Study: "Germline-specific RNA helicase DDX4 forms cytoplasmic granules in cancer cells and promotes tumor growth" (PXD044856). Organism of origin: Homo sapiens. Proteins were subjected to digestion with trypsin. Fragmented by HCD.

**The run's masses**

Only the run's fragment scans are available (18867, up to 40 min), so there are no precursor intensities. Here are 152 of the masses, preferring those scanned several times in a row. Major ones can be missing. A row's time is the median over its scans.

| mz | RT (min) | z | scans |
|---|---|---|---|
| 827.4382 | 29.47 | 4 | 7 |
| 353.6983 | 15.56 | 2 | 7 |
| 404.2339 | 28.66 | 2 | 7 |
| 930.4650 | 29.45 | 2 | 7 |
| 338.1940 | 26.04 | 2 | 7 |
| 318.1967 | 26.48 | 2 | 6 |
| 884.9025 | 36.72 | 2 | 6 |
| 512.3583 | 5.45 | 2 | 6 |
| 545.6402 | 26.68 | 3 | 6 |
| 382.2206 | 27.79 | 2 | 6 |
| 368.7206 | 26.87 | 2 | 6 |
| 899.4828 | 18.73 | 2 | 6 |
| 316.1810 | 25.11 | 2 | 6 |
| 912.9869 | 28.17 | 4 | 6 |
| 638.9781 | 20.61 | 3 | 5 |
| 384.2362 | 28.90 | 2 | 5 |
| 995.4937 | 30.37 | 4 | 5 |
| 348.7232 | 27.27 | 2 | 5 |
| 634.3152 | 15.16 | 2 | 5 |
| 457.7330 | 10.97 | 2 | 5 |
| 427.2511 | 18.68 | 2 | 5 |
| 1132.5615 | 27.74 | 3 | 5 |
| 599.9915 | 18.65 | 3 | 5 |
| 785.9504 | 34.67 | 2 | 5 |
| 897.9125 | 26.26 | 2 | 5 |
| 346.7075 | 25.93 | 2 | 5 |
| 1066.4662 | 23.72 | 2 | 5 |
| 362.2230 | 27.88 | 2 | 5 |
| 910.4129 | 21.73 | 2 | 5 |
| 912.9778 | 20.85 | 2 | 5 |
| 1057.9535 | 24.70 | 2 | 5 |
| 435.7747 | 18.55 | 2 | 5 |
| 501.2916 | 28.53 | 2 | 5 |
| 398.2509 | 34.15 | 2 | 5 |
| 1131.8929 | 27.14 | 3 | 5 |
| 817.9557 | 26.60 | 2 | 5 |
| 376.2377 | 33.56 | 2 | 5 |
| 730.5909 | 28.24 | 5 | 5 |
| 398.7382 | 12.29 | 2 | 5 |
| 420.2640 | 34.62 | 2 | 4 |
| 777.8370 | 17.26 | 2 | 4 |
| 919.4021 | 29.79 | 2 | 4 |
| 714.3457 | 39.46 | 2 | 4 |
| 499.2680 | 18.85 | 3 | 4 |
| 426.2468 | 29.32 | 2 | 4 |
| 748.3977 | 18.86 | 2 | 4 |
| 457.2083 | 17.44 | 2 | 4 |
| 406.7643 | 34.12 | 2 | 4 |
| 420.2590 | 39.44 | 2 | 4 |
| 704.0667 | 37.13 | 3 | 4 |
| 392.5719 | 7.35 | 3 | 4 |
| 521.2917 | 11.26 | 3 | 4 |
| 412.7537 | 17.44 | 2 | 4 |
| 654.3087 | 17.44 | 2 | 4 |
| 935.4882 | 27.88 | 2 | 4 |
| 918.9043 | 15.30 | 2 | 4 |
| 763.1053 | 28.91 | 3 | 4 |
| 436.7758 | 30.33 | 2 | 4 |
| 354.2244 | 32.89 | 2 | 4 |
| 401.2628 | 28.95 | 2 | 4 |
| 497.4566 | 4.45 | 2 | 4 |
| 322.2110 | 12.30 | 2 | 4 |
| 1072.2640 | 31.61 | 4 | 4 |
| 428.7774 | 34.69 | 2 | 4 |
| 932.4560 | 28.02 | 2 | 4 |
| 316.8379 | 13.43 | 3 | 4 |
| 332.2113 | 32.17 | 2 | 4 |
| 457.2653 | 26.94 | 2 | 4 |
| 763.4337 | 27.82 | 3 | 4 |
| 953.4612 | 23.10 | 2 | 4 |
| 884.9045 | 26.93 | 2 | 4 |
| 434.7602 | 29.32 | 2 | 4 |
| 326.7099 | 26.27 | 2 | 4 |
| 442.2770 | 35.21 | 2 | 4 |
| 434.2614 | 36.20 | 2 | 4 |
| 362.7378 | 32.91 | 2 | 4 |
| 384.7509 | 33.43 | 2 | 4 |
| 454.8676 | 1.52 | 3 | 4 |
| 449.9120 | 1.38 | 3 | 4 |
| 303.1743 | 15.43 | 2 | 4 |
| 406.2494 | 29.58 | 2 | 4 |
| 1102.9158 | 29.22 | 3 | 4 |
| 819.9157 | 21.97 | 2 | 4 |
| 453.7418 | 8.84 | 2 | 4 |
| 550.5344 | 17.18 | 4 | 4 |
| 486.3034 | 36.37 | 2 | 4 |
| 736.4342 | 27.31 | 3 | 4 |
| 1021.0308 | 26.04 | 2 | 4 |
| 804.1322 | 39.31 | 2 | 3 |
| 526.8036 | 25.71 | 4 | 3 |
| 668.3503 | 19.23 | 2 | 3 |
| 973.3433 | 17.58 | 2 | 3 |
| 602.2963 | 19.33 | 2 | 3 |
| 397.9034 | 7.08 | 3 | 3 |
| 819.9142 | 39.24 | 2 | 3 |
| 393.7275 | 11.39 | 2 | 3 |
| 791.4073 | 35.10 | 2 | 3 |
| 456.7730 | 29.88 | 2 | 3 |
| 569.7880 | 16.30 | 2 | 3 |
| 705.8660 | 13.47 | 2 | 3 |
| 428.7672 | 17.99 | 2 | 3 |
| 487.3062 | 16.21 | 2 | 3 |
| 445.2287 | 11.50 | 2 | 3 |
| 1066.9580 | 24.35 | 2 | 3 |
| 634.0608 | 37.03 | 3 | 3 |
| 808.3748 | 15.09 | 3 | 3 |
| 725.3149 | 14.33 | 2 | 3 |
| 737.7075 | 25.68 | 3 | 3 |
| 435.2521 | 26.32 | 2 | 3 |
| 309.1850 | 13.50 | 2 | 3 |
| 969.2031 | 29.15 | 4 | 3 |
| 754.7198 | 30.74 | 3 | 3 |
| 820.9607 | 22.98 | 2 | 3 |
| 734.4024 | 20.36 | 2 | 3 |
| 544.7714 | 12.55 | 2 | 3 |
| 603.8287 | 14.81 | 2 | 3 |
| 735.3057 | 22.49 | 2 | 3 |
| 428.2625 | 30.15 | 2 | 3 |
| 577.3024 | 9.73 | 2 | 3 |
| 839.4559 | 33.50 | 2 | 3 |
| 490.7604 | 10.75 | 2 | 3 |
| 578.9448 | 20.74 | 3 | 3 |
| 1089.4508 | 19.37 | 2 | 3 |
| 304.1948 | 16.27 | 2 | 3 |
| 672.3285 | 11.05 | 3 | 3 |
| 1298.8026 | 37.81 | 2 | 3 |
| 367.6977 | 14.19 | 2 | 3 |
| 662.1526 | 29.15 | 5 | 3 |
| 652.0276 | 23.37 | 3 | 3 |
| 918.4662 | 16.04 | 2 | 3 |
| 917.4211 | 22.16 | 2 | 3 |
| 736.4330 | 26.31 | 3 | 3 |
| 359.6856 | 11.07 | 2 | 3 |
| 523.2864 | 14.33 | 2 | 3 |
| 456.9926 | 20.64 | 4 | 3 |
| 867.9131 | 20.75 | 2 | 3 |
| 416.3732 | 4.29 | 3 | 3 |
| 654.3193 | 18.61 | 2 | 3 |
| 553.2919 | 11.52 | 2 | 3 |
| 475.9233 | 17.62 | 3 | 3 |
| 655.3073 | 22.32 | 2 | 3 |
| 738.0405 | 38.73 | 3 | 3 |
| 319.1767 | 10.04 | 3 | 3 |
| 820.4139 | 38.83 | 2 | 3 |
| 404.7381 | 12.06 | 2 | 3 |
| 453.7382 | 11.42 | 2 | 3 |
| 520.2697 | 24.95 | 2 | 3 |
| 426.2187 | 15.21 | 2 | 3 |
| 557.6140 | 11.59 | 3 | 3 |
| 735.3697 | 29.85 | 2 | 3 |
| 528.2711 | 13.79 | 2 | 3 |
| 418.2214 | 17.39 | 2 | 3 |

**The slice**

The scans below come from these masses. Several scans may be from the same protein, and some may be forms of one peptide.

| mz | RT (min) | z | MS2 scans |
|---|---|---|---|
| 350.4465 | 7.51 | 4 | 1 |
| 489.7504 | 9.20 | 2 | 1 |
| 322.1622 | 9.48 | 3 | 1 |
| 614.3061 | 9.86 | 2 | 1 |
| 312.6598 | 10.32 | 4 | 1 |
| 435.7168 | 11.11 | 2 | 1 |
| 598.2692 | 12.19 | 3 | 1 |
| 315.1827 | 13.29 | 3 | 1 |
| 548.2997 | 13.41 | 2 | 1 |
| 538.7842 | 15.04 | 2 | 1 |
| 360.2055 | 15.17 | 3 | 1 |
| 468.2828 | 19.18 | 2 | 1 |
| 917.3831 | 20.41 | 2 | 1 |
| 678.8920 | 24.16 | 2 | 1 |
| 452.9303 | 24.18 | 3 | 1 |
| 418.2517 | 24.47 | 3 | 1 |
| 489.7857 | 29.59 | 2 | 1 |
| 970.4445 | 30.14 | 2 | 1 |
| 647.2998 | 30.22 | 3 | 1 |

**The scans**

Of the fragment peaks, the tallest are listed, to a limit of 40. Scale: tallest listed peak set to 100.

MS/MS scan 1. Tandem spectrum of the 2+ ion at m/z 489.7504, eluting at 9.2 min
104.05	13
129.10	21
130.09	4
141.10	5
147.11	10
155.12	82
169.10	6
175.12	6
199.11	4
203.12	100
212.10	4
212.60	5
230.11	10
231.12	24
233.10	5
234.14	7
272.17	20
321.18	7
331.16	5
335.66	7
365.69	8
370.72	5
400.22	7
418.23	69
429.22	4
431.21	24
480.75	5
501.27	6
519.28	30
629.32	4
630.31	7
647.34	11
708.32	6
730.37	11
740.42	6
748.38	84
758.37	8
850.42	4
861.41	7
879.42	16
Peaks accounted for: 147.11 y1; 234.14 y2; 321.18 y3; 418.23 y4; 519.28 y5; 647.34 y6; 748.38 y7; 879.42 y8; 231.12 b2; 129.10 y1-18; 130.09 y1-17; 400.22 y4-18; 501.27 y5-18; 629.32 y6-18; 630.31 y6-17; 730.37 y7-18; 365.69 y7-18^2; 861.41 y8-18; 431.21 y8-18^2; 203.12 a2; 480.75 parent-18^2; 199.11 internal-TP; 212.10 internal-TQ-18; 230.11 internal-TQ; 233.10 internal-MT; 331.16 internal-TQT; 104.05 immonium M
Call: VMTQTPSSK (high, 99%)

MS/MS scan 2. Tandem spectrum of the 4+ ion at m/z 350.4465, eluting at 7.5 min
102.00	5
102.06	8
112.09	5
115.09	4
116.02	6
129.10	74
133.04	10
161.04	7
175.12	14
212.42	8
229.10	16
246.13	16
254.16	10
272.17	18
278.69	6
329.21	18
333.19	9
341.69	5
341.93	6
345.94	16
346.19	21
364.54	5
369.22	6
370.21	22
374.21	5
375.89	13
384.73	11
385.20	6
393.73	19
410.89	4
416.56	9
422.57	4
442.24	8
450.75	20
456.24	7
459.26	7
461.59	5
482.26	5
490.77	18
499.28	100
Peaks accounted for: 175.12 y1; 272.17 y2; 278.69 y4^2; 329.21 y5^2; 393.73 y6^2; 450.75 y7^2; 499.28 y8^2; 333.19 y8^3; 375.89 y9^3; 254.16 y2-18; 384.73 y6-18^2; 442.24 y7-17^2; 490.77 y8-17^2; 133.04 a1; 246.13 a2; 345.94 parent-18^4; 346.19 parent-17^4; 102.06 immonium E; 112.09 immonium R-17
Call: C[Carbamidomethyl]IKPNETKRPR (high, 99%)
Source protein: Unconventional myosin-If (MYO1F, O00160)

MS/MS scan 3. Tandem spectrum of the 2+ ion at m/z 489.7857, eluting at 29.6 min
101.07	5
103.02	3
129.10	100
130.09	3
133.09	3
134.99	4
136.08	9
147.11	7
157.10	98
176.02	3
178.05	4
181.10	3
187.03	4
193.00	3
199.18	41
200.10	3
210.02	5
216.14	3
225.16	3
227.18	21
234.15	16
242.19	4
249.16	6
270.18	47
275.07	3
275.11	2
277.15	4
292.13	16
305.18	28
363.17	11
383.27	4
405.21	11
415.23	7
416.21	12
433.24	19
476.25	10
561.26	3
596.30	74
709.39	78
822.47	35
Peaks accounted for: 147.11 y1; 234.15 y2; 709.39 y6; 822.47 y7; 157.10 b1; 270.18 b2; 433.24 b3; 130.09 y1-17; 216.14 y2-18; 416.21 y4-17; 415.23 b3-18; 129.10 a1; 242.19 a2; 200.10 internal-AQ; 249.16 internal-IY-28; 277.15 internal-IY; 476.25 internal-YIAQ; 101.07 immonium Q; 136.08 immonium Y
Call: [Carbamyl]-LIYIAQSK (medium, 80%) / [Carbamyl]-LIYIQASK (very low, 5%)
Source protein: Transient receptor potential cation channel subfamily M member 8 (TRPM8, Q7Z2W7), if the peptide is right

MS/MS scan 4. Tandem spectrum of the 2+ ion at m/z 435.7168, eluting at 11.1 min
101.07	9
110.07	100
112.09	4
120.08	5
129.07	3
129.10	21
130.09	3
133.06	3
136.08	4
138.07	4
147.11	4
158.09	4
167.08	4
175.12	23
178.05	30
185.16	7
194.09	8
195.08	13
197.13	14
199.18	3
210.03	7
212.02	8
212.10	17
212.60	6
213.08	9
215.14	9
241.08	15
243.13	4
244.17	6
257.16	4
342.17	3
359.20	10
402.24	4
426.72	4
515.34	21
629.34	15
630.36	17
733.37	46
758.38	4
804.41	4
Peaks accounted for: 175.12 y1; 402.24 y3; 515.34 y4; 630.36 y5; 733.37 y6; 241.08 b2; 158.09 y1-17; 257.16 y2-17; 213.08 a2; 426.72 parent-18^2; 101.07 immonium Q; 110.07 immonium H; 112.09 immonium R-17
Call: HCDLQVR (high, 99%)
Source protein: Eukaryotic translation initiation factor 3 subunit A (EIF3A, Q14152)

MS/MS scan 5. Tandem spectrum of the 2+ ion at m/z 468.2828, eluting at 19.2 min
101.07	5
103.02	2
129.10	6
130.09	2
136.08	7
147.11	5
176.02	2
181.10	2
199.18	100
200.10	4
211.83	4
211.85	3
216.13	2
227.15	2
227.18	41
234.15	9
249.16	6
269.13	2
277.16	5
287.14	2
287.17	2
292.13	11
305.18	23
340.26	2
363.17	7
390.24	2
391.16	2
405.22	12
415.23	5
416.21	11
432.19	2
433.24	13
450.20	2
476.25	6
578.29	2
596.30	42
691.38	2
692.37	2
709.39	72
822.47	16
Peaks accounted for: 147.11 y1; 234.15 y2; 433.24 y4; 709.39 y6; 822.47 y7; 227.18 b2; 390.24 b3; 129.10 y1-18; 130.09 y1-17; 216.13 y2-18; 415.23 y4-18; 416.21 y4-17; 691.38 y6-18; 692.37 y6-17; 199.18 a2; 200.10 internal-AQ; 249.16 internal-IY-28; 269.13 internal-AQS-18; 277.16 internal-IY; 287.14 internal-AQS; 476.25 internal-YIAQ; 101.07 immonium Q; 136.08 immonium Y
Call: LIYIAQSK (medium, 70%) / LIYIQASK (very low, 25%)
Source protein: Transient receptor potential cation channel subfamily M member 8 (TRPM8, Q7Z2W7), if the peptide is right

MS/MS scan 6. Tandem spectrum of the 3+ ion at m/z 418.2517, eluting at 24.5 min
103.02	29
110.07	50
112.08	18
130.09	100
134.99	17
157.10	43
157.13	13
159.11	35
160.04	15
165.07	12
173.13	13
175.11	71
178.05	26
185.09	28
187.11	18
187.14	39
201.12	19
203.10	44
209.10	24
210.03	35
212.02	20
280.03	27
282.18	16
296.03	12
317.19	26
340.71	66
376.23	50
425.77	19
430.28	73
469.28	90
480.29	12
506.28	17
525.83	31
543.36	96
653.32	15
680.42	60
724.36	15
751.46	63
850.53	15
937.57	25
Peaks accounted for: 317.19 y3; 430.28 y4; 543.36 y5; 680.42 y6; 340.71 y6^2; 751.46 y7; 376.23 y7^2; 850.53 y8; 425.77 y8^2; 937.57 y9; 469.28 y9^2; 525.83 y10^2; 203.10 b2; 185.09 b2-18; 175.11 a2; 159.11 internal-SV-28; 173.13 internal-IS-28; 187.11 internal-SV; 201.12 internal-IS; 209.10 internal-AH; 110.07 immonium H
Call: TTISVAHLLAAR (high, 99%)
Source protein: Protein FAM98A (FAM98A, Q8NCA5)

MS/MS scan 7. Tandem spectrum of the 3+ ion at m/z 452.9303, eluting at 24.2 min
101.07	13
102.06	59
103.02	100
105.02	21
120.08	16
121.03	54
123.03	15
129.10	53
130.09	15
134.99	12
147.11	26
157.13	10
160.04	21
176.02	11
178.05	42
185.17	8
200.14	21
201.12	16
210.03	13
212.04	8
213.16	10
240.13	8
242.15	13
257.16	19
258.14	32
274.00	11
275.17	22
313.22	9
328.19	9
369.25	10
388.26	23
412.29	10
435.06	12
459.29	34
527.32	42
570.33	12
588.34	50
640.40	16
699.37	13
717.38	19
Peaks accounted for: 147.11 y1; 275.17 y2; 388.26 y3; 459.29 y4; 588.34 y5; 717.38 y6; 200.14 b2; 313.22 b3; 412.29 b4; 527.32 b5; 640.40 b6; 129.10 y1-18; 130.09 y1-17; 257.16 y2-18; 258.14 y2-17; 570.33 y5-18; 699.37 y6-18; 328.19 internal-LVD; 101.07 immonium Q; 102.06 immonium E
Call: AKLVDLEEALQK (high, 99%)
Source protein: Keratin, type II cytoskeletal 75 (KRT75, O95678) (or a close relative), a common contaminant

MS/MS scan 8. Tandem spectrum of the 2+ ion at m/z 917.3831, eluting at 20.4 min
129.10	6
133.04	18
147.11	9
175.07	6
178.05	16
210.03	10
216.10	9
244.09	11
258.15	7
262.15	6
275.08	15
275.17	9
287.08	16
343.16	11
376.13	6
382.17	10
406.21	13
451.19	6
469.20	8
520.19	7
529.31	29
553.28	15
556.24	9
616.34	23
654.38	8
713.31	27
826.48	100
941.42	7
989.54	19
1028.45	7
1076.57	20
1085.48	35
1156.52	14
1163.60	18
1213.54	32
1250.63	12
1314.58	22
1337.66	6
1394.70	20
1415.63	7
Peaks accounted for: 147.11 y1; 275.17 y2; 406.21 y3; 553.28 y4; 713.31 y5; 941.42 y7; 1028.45 y8; 1085.48 y9; 1156.52 y10; 1213.54 y11; 1314.58 y12; 1415.63 y13; 520.19 b5; 129.10 y1-18; 258.15 y2-17; 287.08 b3-18; 216.10 internal-AGS; 376.13 internal-C[Carbamidomethyl]NT; 133.04 immonium C(cam)
Call: GSC[Carbamidomethyl]NTTGAGSDIC[Carbamidomethyl]FMQK (high, 99%)
Source protein: Plakophilin-1 (PKP1, Q13835)

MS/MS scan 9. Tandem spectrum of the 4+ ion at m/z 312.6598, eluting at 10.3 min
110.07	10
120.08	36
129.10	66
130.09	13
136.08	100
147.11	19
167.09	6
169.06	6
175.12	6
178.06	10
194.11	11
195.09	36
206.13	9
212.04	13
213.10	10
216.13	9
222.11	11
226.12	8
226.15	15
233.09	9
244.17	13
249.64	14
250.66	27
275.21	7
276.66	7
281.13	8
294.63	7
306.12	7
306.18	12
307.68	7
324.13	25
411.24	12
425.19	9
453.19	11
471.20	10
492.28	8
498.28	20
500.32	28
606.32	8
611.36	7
Peaks accounted for: 147.11 y1; 275.21 y2; 500.32 y4; 250.66 y4^2; 307.68 y5^2; 195.09 b2; 324.13 b3; 471.20 b4; 129.10 y1-18; 130.09 y1-17; 306.12 b3-18; 453.19 b4-18; 167.09 a2; 226.12 internal-PQ; 110.07 immonium H; 120.08 immonium F; 136.08 immonium Y
Call: GHEFYNPQKK (high, 99%)
Source protein: mRNA export factor RAE1 (RAE1, P78406)

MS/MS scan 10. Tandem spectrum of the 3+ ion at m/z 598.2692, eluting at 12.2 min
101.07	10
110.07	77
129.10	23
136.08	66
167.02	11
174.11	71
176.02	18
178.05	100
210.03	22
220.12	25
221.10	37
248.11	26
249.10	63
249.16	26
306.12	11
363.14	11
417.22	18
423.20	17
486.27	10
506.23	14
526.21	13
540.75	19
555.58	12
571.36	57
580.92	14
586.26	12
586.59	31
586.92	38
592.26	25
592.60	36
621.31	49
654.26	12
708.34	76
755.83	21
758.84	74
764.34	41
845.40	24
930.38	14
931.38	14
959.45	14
Peaks accounted for: 417.22 y4; 621.31 y6; 708.34 y7; 845.40 y8; 423.20 y8^2; 959.45 y9; 764.34 y14^2; 555.58 y15^3; 755.83 y14-17^2; 248.11 b2-18; 249.10 b2-17; 306.12 b3-17; 363.14 b4-17; 526.21 b5-17; 654.26 b6-17; 930.38 b8-18; 101.07 a1; 592.26 parent-18^3; 592.60 parent-17^3; 110.07 immonium H; 136.08 immonium Y; 931.38 b8-18+i
Call: QHGGYQYNHSGFGQGR (fairly high, 90%)
Source protein: Protein FAM98A (FAM98A, Q8NCA5)

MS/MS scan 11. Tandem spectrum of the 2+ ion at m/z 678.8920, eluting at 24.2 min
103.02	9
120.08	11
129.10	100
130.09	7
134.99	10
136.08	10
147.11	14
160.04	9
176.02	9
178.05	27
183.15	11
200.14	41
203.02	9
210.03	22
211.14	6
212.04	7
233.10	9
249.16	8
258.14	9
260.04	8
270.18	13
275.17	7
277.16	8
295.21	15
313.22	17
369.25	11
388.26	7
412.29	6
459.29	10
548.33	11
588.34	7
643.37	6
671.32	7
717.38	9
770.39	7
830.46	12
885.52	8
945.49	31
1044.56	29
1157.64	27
Same neutral mass as scan 7, at another charge and at about the same time. Shared peaks include that scan's b3, b4, y1, y2, y3, y4, y5 and y6.
Peaks accounted for: 147.11 y1; 275.17 y2; 388.26 y3; 459.29 y4; 588.34 y5; 717.38 y6; 830.46 y7; 945.49 y8; 1044.56 y9; 1157.64 y10; 643.37 y11^2; 200.14 b2; 313.22 b3; 412.29 b4; 129.10 y1-18; 130.09 y1-17; 258.14 y2-17; 295.21 b3-18
Call: AKLVDLEEALQK (high, 99%)
Source protein: Keratin, type II cytoskeletal 75 (KRT75, O95678) (or a close relative), a common contaminant

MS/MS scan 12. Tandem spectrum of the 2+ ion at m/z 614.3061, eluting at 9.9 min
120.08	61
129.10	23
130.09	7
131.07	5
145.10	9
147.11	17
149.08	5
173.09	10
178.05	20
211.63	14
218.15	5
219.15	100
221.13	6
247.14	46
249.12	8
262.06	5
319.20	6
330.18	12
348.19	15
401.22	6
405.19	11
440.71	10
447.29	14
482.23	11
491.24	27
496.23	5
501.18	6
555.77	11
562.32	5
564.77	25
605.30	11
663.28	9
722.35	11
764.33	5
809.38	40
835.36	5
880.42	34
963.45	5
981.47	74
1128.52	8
Peaks accounted for: 147.11 y1; 218.15 y2; 319.20 y3; 447.29 y4; 562.32 y5; 722.35 y6; 809.38 y7; 405.19 y7^2; 880.42 y8; 440.71 y8^2; 981.47 y9; 491.24 y9^2; 1128.52 y10; 564.77 y10^2; 247.14 b2; 348.19 b3; 129.10 y1-18; 130.09 y1-17; 963.45 y9-18; 482.23 y9-18^2; 555.77 y10-18^2; 330.18 b3-18; 401.22 b4-18; 219.15 a2; 605.30 parent-18^2; 145.10 internal-TA-28; 173.09 internal-TA; 221.13 internal-FT-28; 249.12 internal-FT; 120.08 immonium F
Call: VFTASC[Carbamidomethyl]DKTAK (high, 99%)
Source protein: mRNA export factor RAE1 (RAE1, P78406)

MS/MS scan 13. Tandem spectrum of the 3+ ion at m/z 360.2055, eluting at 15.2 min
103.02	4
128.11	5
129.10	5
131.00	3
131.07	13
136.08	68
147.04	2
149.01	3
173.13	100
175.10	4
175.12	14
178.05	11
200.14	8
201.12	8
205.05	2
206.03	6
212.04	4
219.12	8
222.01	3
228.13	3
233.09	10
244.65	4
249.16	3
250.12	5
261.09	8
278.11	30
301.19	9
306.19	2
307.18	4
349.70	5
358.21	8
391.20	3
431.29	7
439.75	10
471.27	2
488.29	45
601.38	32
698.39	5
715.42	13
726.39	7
Peaks accounted for: 175.12 y1; 488.29 y5; 244.65 y5^2; 601.38 y6; 301.19 y6^2; 715.42 y7; 358.21 y7^2; 439.75 y8^2; 201.12 b2; 471.27 y5-17; 698.39 y7-17; 349.70 y7-17^2; 173.13 a2; 200.14 internal-AK; 228.13 internal-NL; 250.12 internal-YN-28; 278.11 internal-YN; 391.20 internal-LYN; 136.08 immonium Y
Call: SLYNLGGAKR (high, 99%)
Source protein: Keratin, type II cytoskeletal 75 (KRT75, O95678) (or a close relative), a common contaminant

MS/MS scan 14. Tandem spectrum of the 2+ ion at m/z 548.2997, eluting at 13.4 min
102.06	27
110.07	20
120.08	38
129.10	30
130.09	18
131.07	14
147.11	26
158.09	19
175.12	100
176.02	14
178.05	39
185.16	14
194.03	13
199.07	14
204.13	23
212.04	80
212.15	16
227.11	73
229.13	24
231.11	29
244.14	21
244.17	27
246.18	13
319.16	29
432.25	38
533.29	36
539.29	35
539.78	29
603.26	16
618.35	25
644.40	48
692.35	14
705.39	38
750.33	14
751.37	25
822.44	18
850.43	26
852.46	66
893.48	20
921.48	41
Peaks accounted for: 175.12 y1; 432.25 y4; 618.35 y6; 705.39 y7; 852.46 y8; 244.14 b2; 751.37 b7; 850.43 b8; 921.48 b9; 158.09 y1-17; 229.13 y2-17; 227.11 b2-17; 822.44 a8; 893.48 a9; 539.29 parent-18^2; 539.78 parent-17^2; 120.08 immonium F
Call: SRFSSVSVAR (high, 99%)
Source protein: Keratin, type II cytoskeletal 75 (KRT75, O95678) (or a close relative), a common contaminant

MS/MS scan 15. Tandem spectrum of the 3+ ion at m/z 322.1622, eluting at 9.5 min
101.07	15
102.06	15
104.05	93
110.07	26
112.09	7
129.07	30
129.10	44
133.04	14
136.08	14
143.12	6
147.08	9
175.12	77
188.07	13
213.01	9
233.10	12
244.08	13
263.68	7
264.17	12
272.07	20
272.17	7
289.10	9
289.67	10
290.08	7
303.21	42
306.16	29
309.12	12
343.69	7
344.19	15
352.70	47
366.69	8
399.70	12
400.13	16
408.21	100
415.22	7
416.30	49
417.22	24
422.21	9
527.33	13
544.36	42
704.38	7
Peaks accounted for: 175.12 y1; 303.21 y2; 416.30 y3; 544.36 y4; 704.38 y5; 352.70 y5^2; 417.22 y6^2; 527.33 y4-17; 264.17 y4-17^2; 344.19 y5-17^2; 408.21 y6-18^2; 233.10 a2; 272.07 internal-EC[Carbamidomethyl]-18; 289.10 internal-C[Carbamidomethyl]Q; 290.08 internal-EC[Carbamidomethyl]; 101.07 immonium Q; 102.06 immonium E; 104.05 immonium M; 112.09 immonium R-17; 133.04 immonium C(cam)
Call: MEC[Carbamidomethyl]QLKR (high, 99%)
Source protein: Phosphatidate phosphatase LPIN1 (LPIN1, Q14693)

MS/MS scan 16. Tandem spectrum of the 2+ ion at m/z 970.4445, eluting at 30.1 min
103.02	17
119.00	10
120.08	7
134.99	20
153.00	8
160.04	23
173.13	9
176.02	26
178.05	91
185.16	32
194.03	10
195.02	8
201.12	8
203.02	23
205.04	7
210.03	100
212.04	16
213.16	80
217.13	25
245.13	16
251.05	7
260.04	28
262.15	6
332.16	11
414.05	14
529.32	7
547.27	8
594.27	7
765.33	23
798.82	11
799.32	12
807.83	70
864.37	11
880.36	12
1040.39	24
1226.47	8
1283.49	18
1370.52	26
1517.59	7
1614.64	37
Peaks accounted for: 262.15 y2; 594.27 y5; 765.33 y7; 880.36 y8; 1040.39 y9; 1226.47 y10; 1283.49 y11; 1370.52 y12; 1517.59 y13; 1614.64 y14; 807.83 y14^2; 864.37 y15^2; 213.16 b2; 798.82 y14-18^2; 799.32 y14-17^2; 185.16 a2; 217.13 internal-PF-28; 245.13 internal-PF; 332.16 internal-PFS; 120.08 immonium F
Call: VIIPFSGWC[Carbamidomethyl]DGNSNMSR (high, 99%)
Source protein: Plakophilin-1 (PKP1, Q13835)

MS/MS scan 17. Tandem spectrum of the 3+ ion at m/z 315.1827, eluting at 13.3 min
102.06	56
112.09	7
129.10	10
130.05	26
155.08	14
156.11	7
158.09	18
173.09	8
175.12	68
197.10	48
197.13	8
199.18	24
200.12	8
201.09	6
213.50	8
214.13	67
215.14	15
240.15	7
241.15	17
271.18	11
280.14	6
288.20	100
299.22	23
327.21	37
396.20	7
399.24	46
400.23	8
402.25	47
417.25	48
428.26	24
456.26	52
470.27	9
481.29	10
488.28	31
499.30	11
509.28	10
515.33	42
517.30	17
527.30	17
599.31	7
Peaks accounted for: 175.12 y1; 288.20 y2; 417.25 y3; 488.28 y4; 214.13 b2; 327.21 b3; 456.26 b4; 527.30 b5; 158.09 y1-17; 271.18 y2-17; 399.24 y3-18; 200.12 y3-18^2; 470.27 y4-18; 599.31 y5-18; 197.10 b2-17; 509.28 b5-18; 299.22 a3; 428.26 a4; 499.30 a5; 173.09 internal-EA-28; 201.09 internal-EA; 102.06 immonium E; 112.09 immonium R-17
Call: GRLEAELR (high, 99%)
Source protein: Keratin, type II cytoskeletal 75 (KRT75, O95678) (or a close relative), a common contaminant

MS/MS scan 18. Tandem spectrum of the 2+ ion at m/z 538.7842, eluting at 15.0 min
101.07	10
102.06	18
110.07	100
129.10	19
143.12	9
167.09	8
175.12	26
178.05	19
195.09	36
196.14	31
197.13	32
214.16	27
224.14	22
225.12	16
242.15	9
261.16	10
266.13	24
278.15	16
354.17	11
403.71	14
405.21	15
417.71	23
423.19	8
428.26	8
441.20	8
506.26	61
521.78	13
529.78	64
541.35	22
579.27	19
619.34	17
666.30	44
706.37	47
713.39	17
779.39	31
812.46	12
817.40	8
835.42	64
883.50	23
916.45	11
Peaks accounted for: 175.12 y1; 405.21 y3; 506.26 y4; 619.34 y5; 706.37 y6; 835.42 y7; 242.15 b2; 817.40 y7-18; 224.14 b2-18; 225.12 b2-17; 354.17 b3-17; 441.20 b4-17; 101.07 a1; 214.16 a2; 529.78 parent-18^2; 102.06 immonium E
Call: QLESITTER (high, 99%)
Source protein: Keratin, type II cytoskeletal 75 (KRT75, O95678) (or a close relative), a common contaminant

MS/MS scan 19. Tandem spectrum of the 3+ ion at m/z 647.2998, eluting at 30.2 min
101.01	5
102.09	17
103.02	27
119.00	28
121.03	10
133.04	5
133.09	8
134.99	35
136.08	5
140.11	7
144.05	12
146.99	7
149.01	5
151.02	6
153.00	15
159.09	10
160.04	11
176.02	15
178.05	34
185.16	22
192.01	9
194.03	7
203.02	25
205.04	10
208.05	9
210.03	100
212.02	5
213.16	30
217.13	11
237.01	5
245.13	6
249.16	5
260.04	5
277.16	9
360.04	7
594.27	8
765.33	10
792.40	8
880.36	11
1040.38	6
The same neutral mass as scan 16, in a different charge state and at about the same time. The peaks in common include that scan's b2, y5, y7, y8 and y9.
Peaks accounted for: 594.27 y5; 765.33 y7; 880.36 y8; 1040.38 y9; 213.16 b2; 185.16 a2; 133.04 immonium C(cam); 159.09 immonium W
Call: VIIPFSGWC[Carbamidomethyl]DGNSNMSR (fairly high, 90%)
Source protein: Plakophilin-1 (PKP1, Q13835)

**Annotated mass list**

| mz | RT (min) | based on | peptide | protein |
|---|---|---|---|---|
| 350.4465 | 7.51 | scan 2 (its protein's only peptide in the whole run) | C[Carbamidomethyl]IKPNETKRPR | MYO1F (rests on one peptide) |
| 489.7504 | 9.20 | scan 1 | VMTQTPSSK | - |
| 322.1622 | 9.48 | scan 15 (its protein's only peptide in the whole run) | MEC[Carbamidomethyl]QLKR | LPIN1 (rests on one peptide) |
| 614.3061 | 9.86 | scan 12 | VFTASC[Carbamidomethyl]DKTAK | RAE1 |
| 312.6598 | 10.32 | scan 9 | GHEFYNPQKK | RAE1 |
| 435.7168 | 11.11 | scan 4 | HCDLQVR | EIF3A |
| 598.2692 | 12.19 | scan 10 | QHGGYQYNHSGFGQGR | FAM98A |
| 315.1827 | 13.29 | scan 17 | GRLEAELR | KRT75 (or a close relative), a contaminant |
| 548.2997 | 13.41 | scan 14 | SRFSSVSVAR | KRT75 (or a close relative), a contaminant |
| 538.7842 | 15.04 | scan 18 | QLESITTER | KRT75 (or a close relative), a contaminant |
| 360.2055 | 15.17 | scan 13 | SLYNLGGAKR | KRT75 (or a close relative), a contaminant |
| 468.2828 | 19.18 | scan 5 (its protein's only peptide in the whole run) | LIYIAQSK (uncertain) | TRPM8, if the peptide is right (rests on one peptide) |
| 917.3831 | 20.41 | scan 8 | GSC[Carbamidomethyl]NTTGAGSDIC[Carbamidomethyl]FMQK | PKP1 |
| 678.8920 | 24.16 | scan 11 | AKLVDLEEALQK | KRT75 (or a close relative), a contaminant |
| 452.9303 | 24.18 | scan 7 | AKLVDLEEALQK | KRT75 (or a close relative), a contaminant |
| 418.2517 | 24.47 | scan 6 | TTISVAHLLAAR | FAM98A |
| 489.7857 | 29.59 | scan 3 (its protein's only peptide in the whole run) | [Carbamyl]-LIYIAQSK (uncertain) | TRPM8, if the peptide is right (rests on one peptide) |
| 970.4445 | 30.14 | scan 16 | VIIPFSGWC[Carbamidomethyl]DGNSNMSR | PKP1 |
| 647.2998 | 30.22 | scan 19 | VIIPFSGWC[Carbamidomethyl]DGNSNMSR | PKP1 |

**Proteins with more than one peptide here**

- Scans 6 and 10: 2 peptides of Protein FAM98A (FAM98A, Q8NCA5). These scans cover residues 261-272 and 499-514 of its 518 residues.
- Scans 7, 11, 13, 14, 17 and 18: 5 peptides of Keratin, type II cytoskeletal 75 (KRT75, O95678), a common contaminant. These scans cover residues 30-39, 61-70, 210-226 and 411-422 of its 551 residues. 1 of the peptides could also come from a close relative.
- Scans 8, 16 and 19: 2 peptides of Plakophilin-1 (PKP1, Q13835). These scans cover residues 133-149 and 379-395 of its 747 residues.
- Scans 9 and 12: 2 peptides of mRNA export factor RAE1 (RAE1, P78406). These scans cover residues 101-111 and 341-350 of its 368 residues.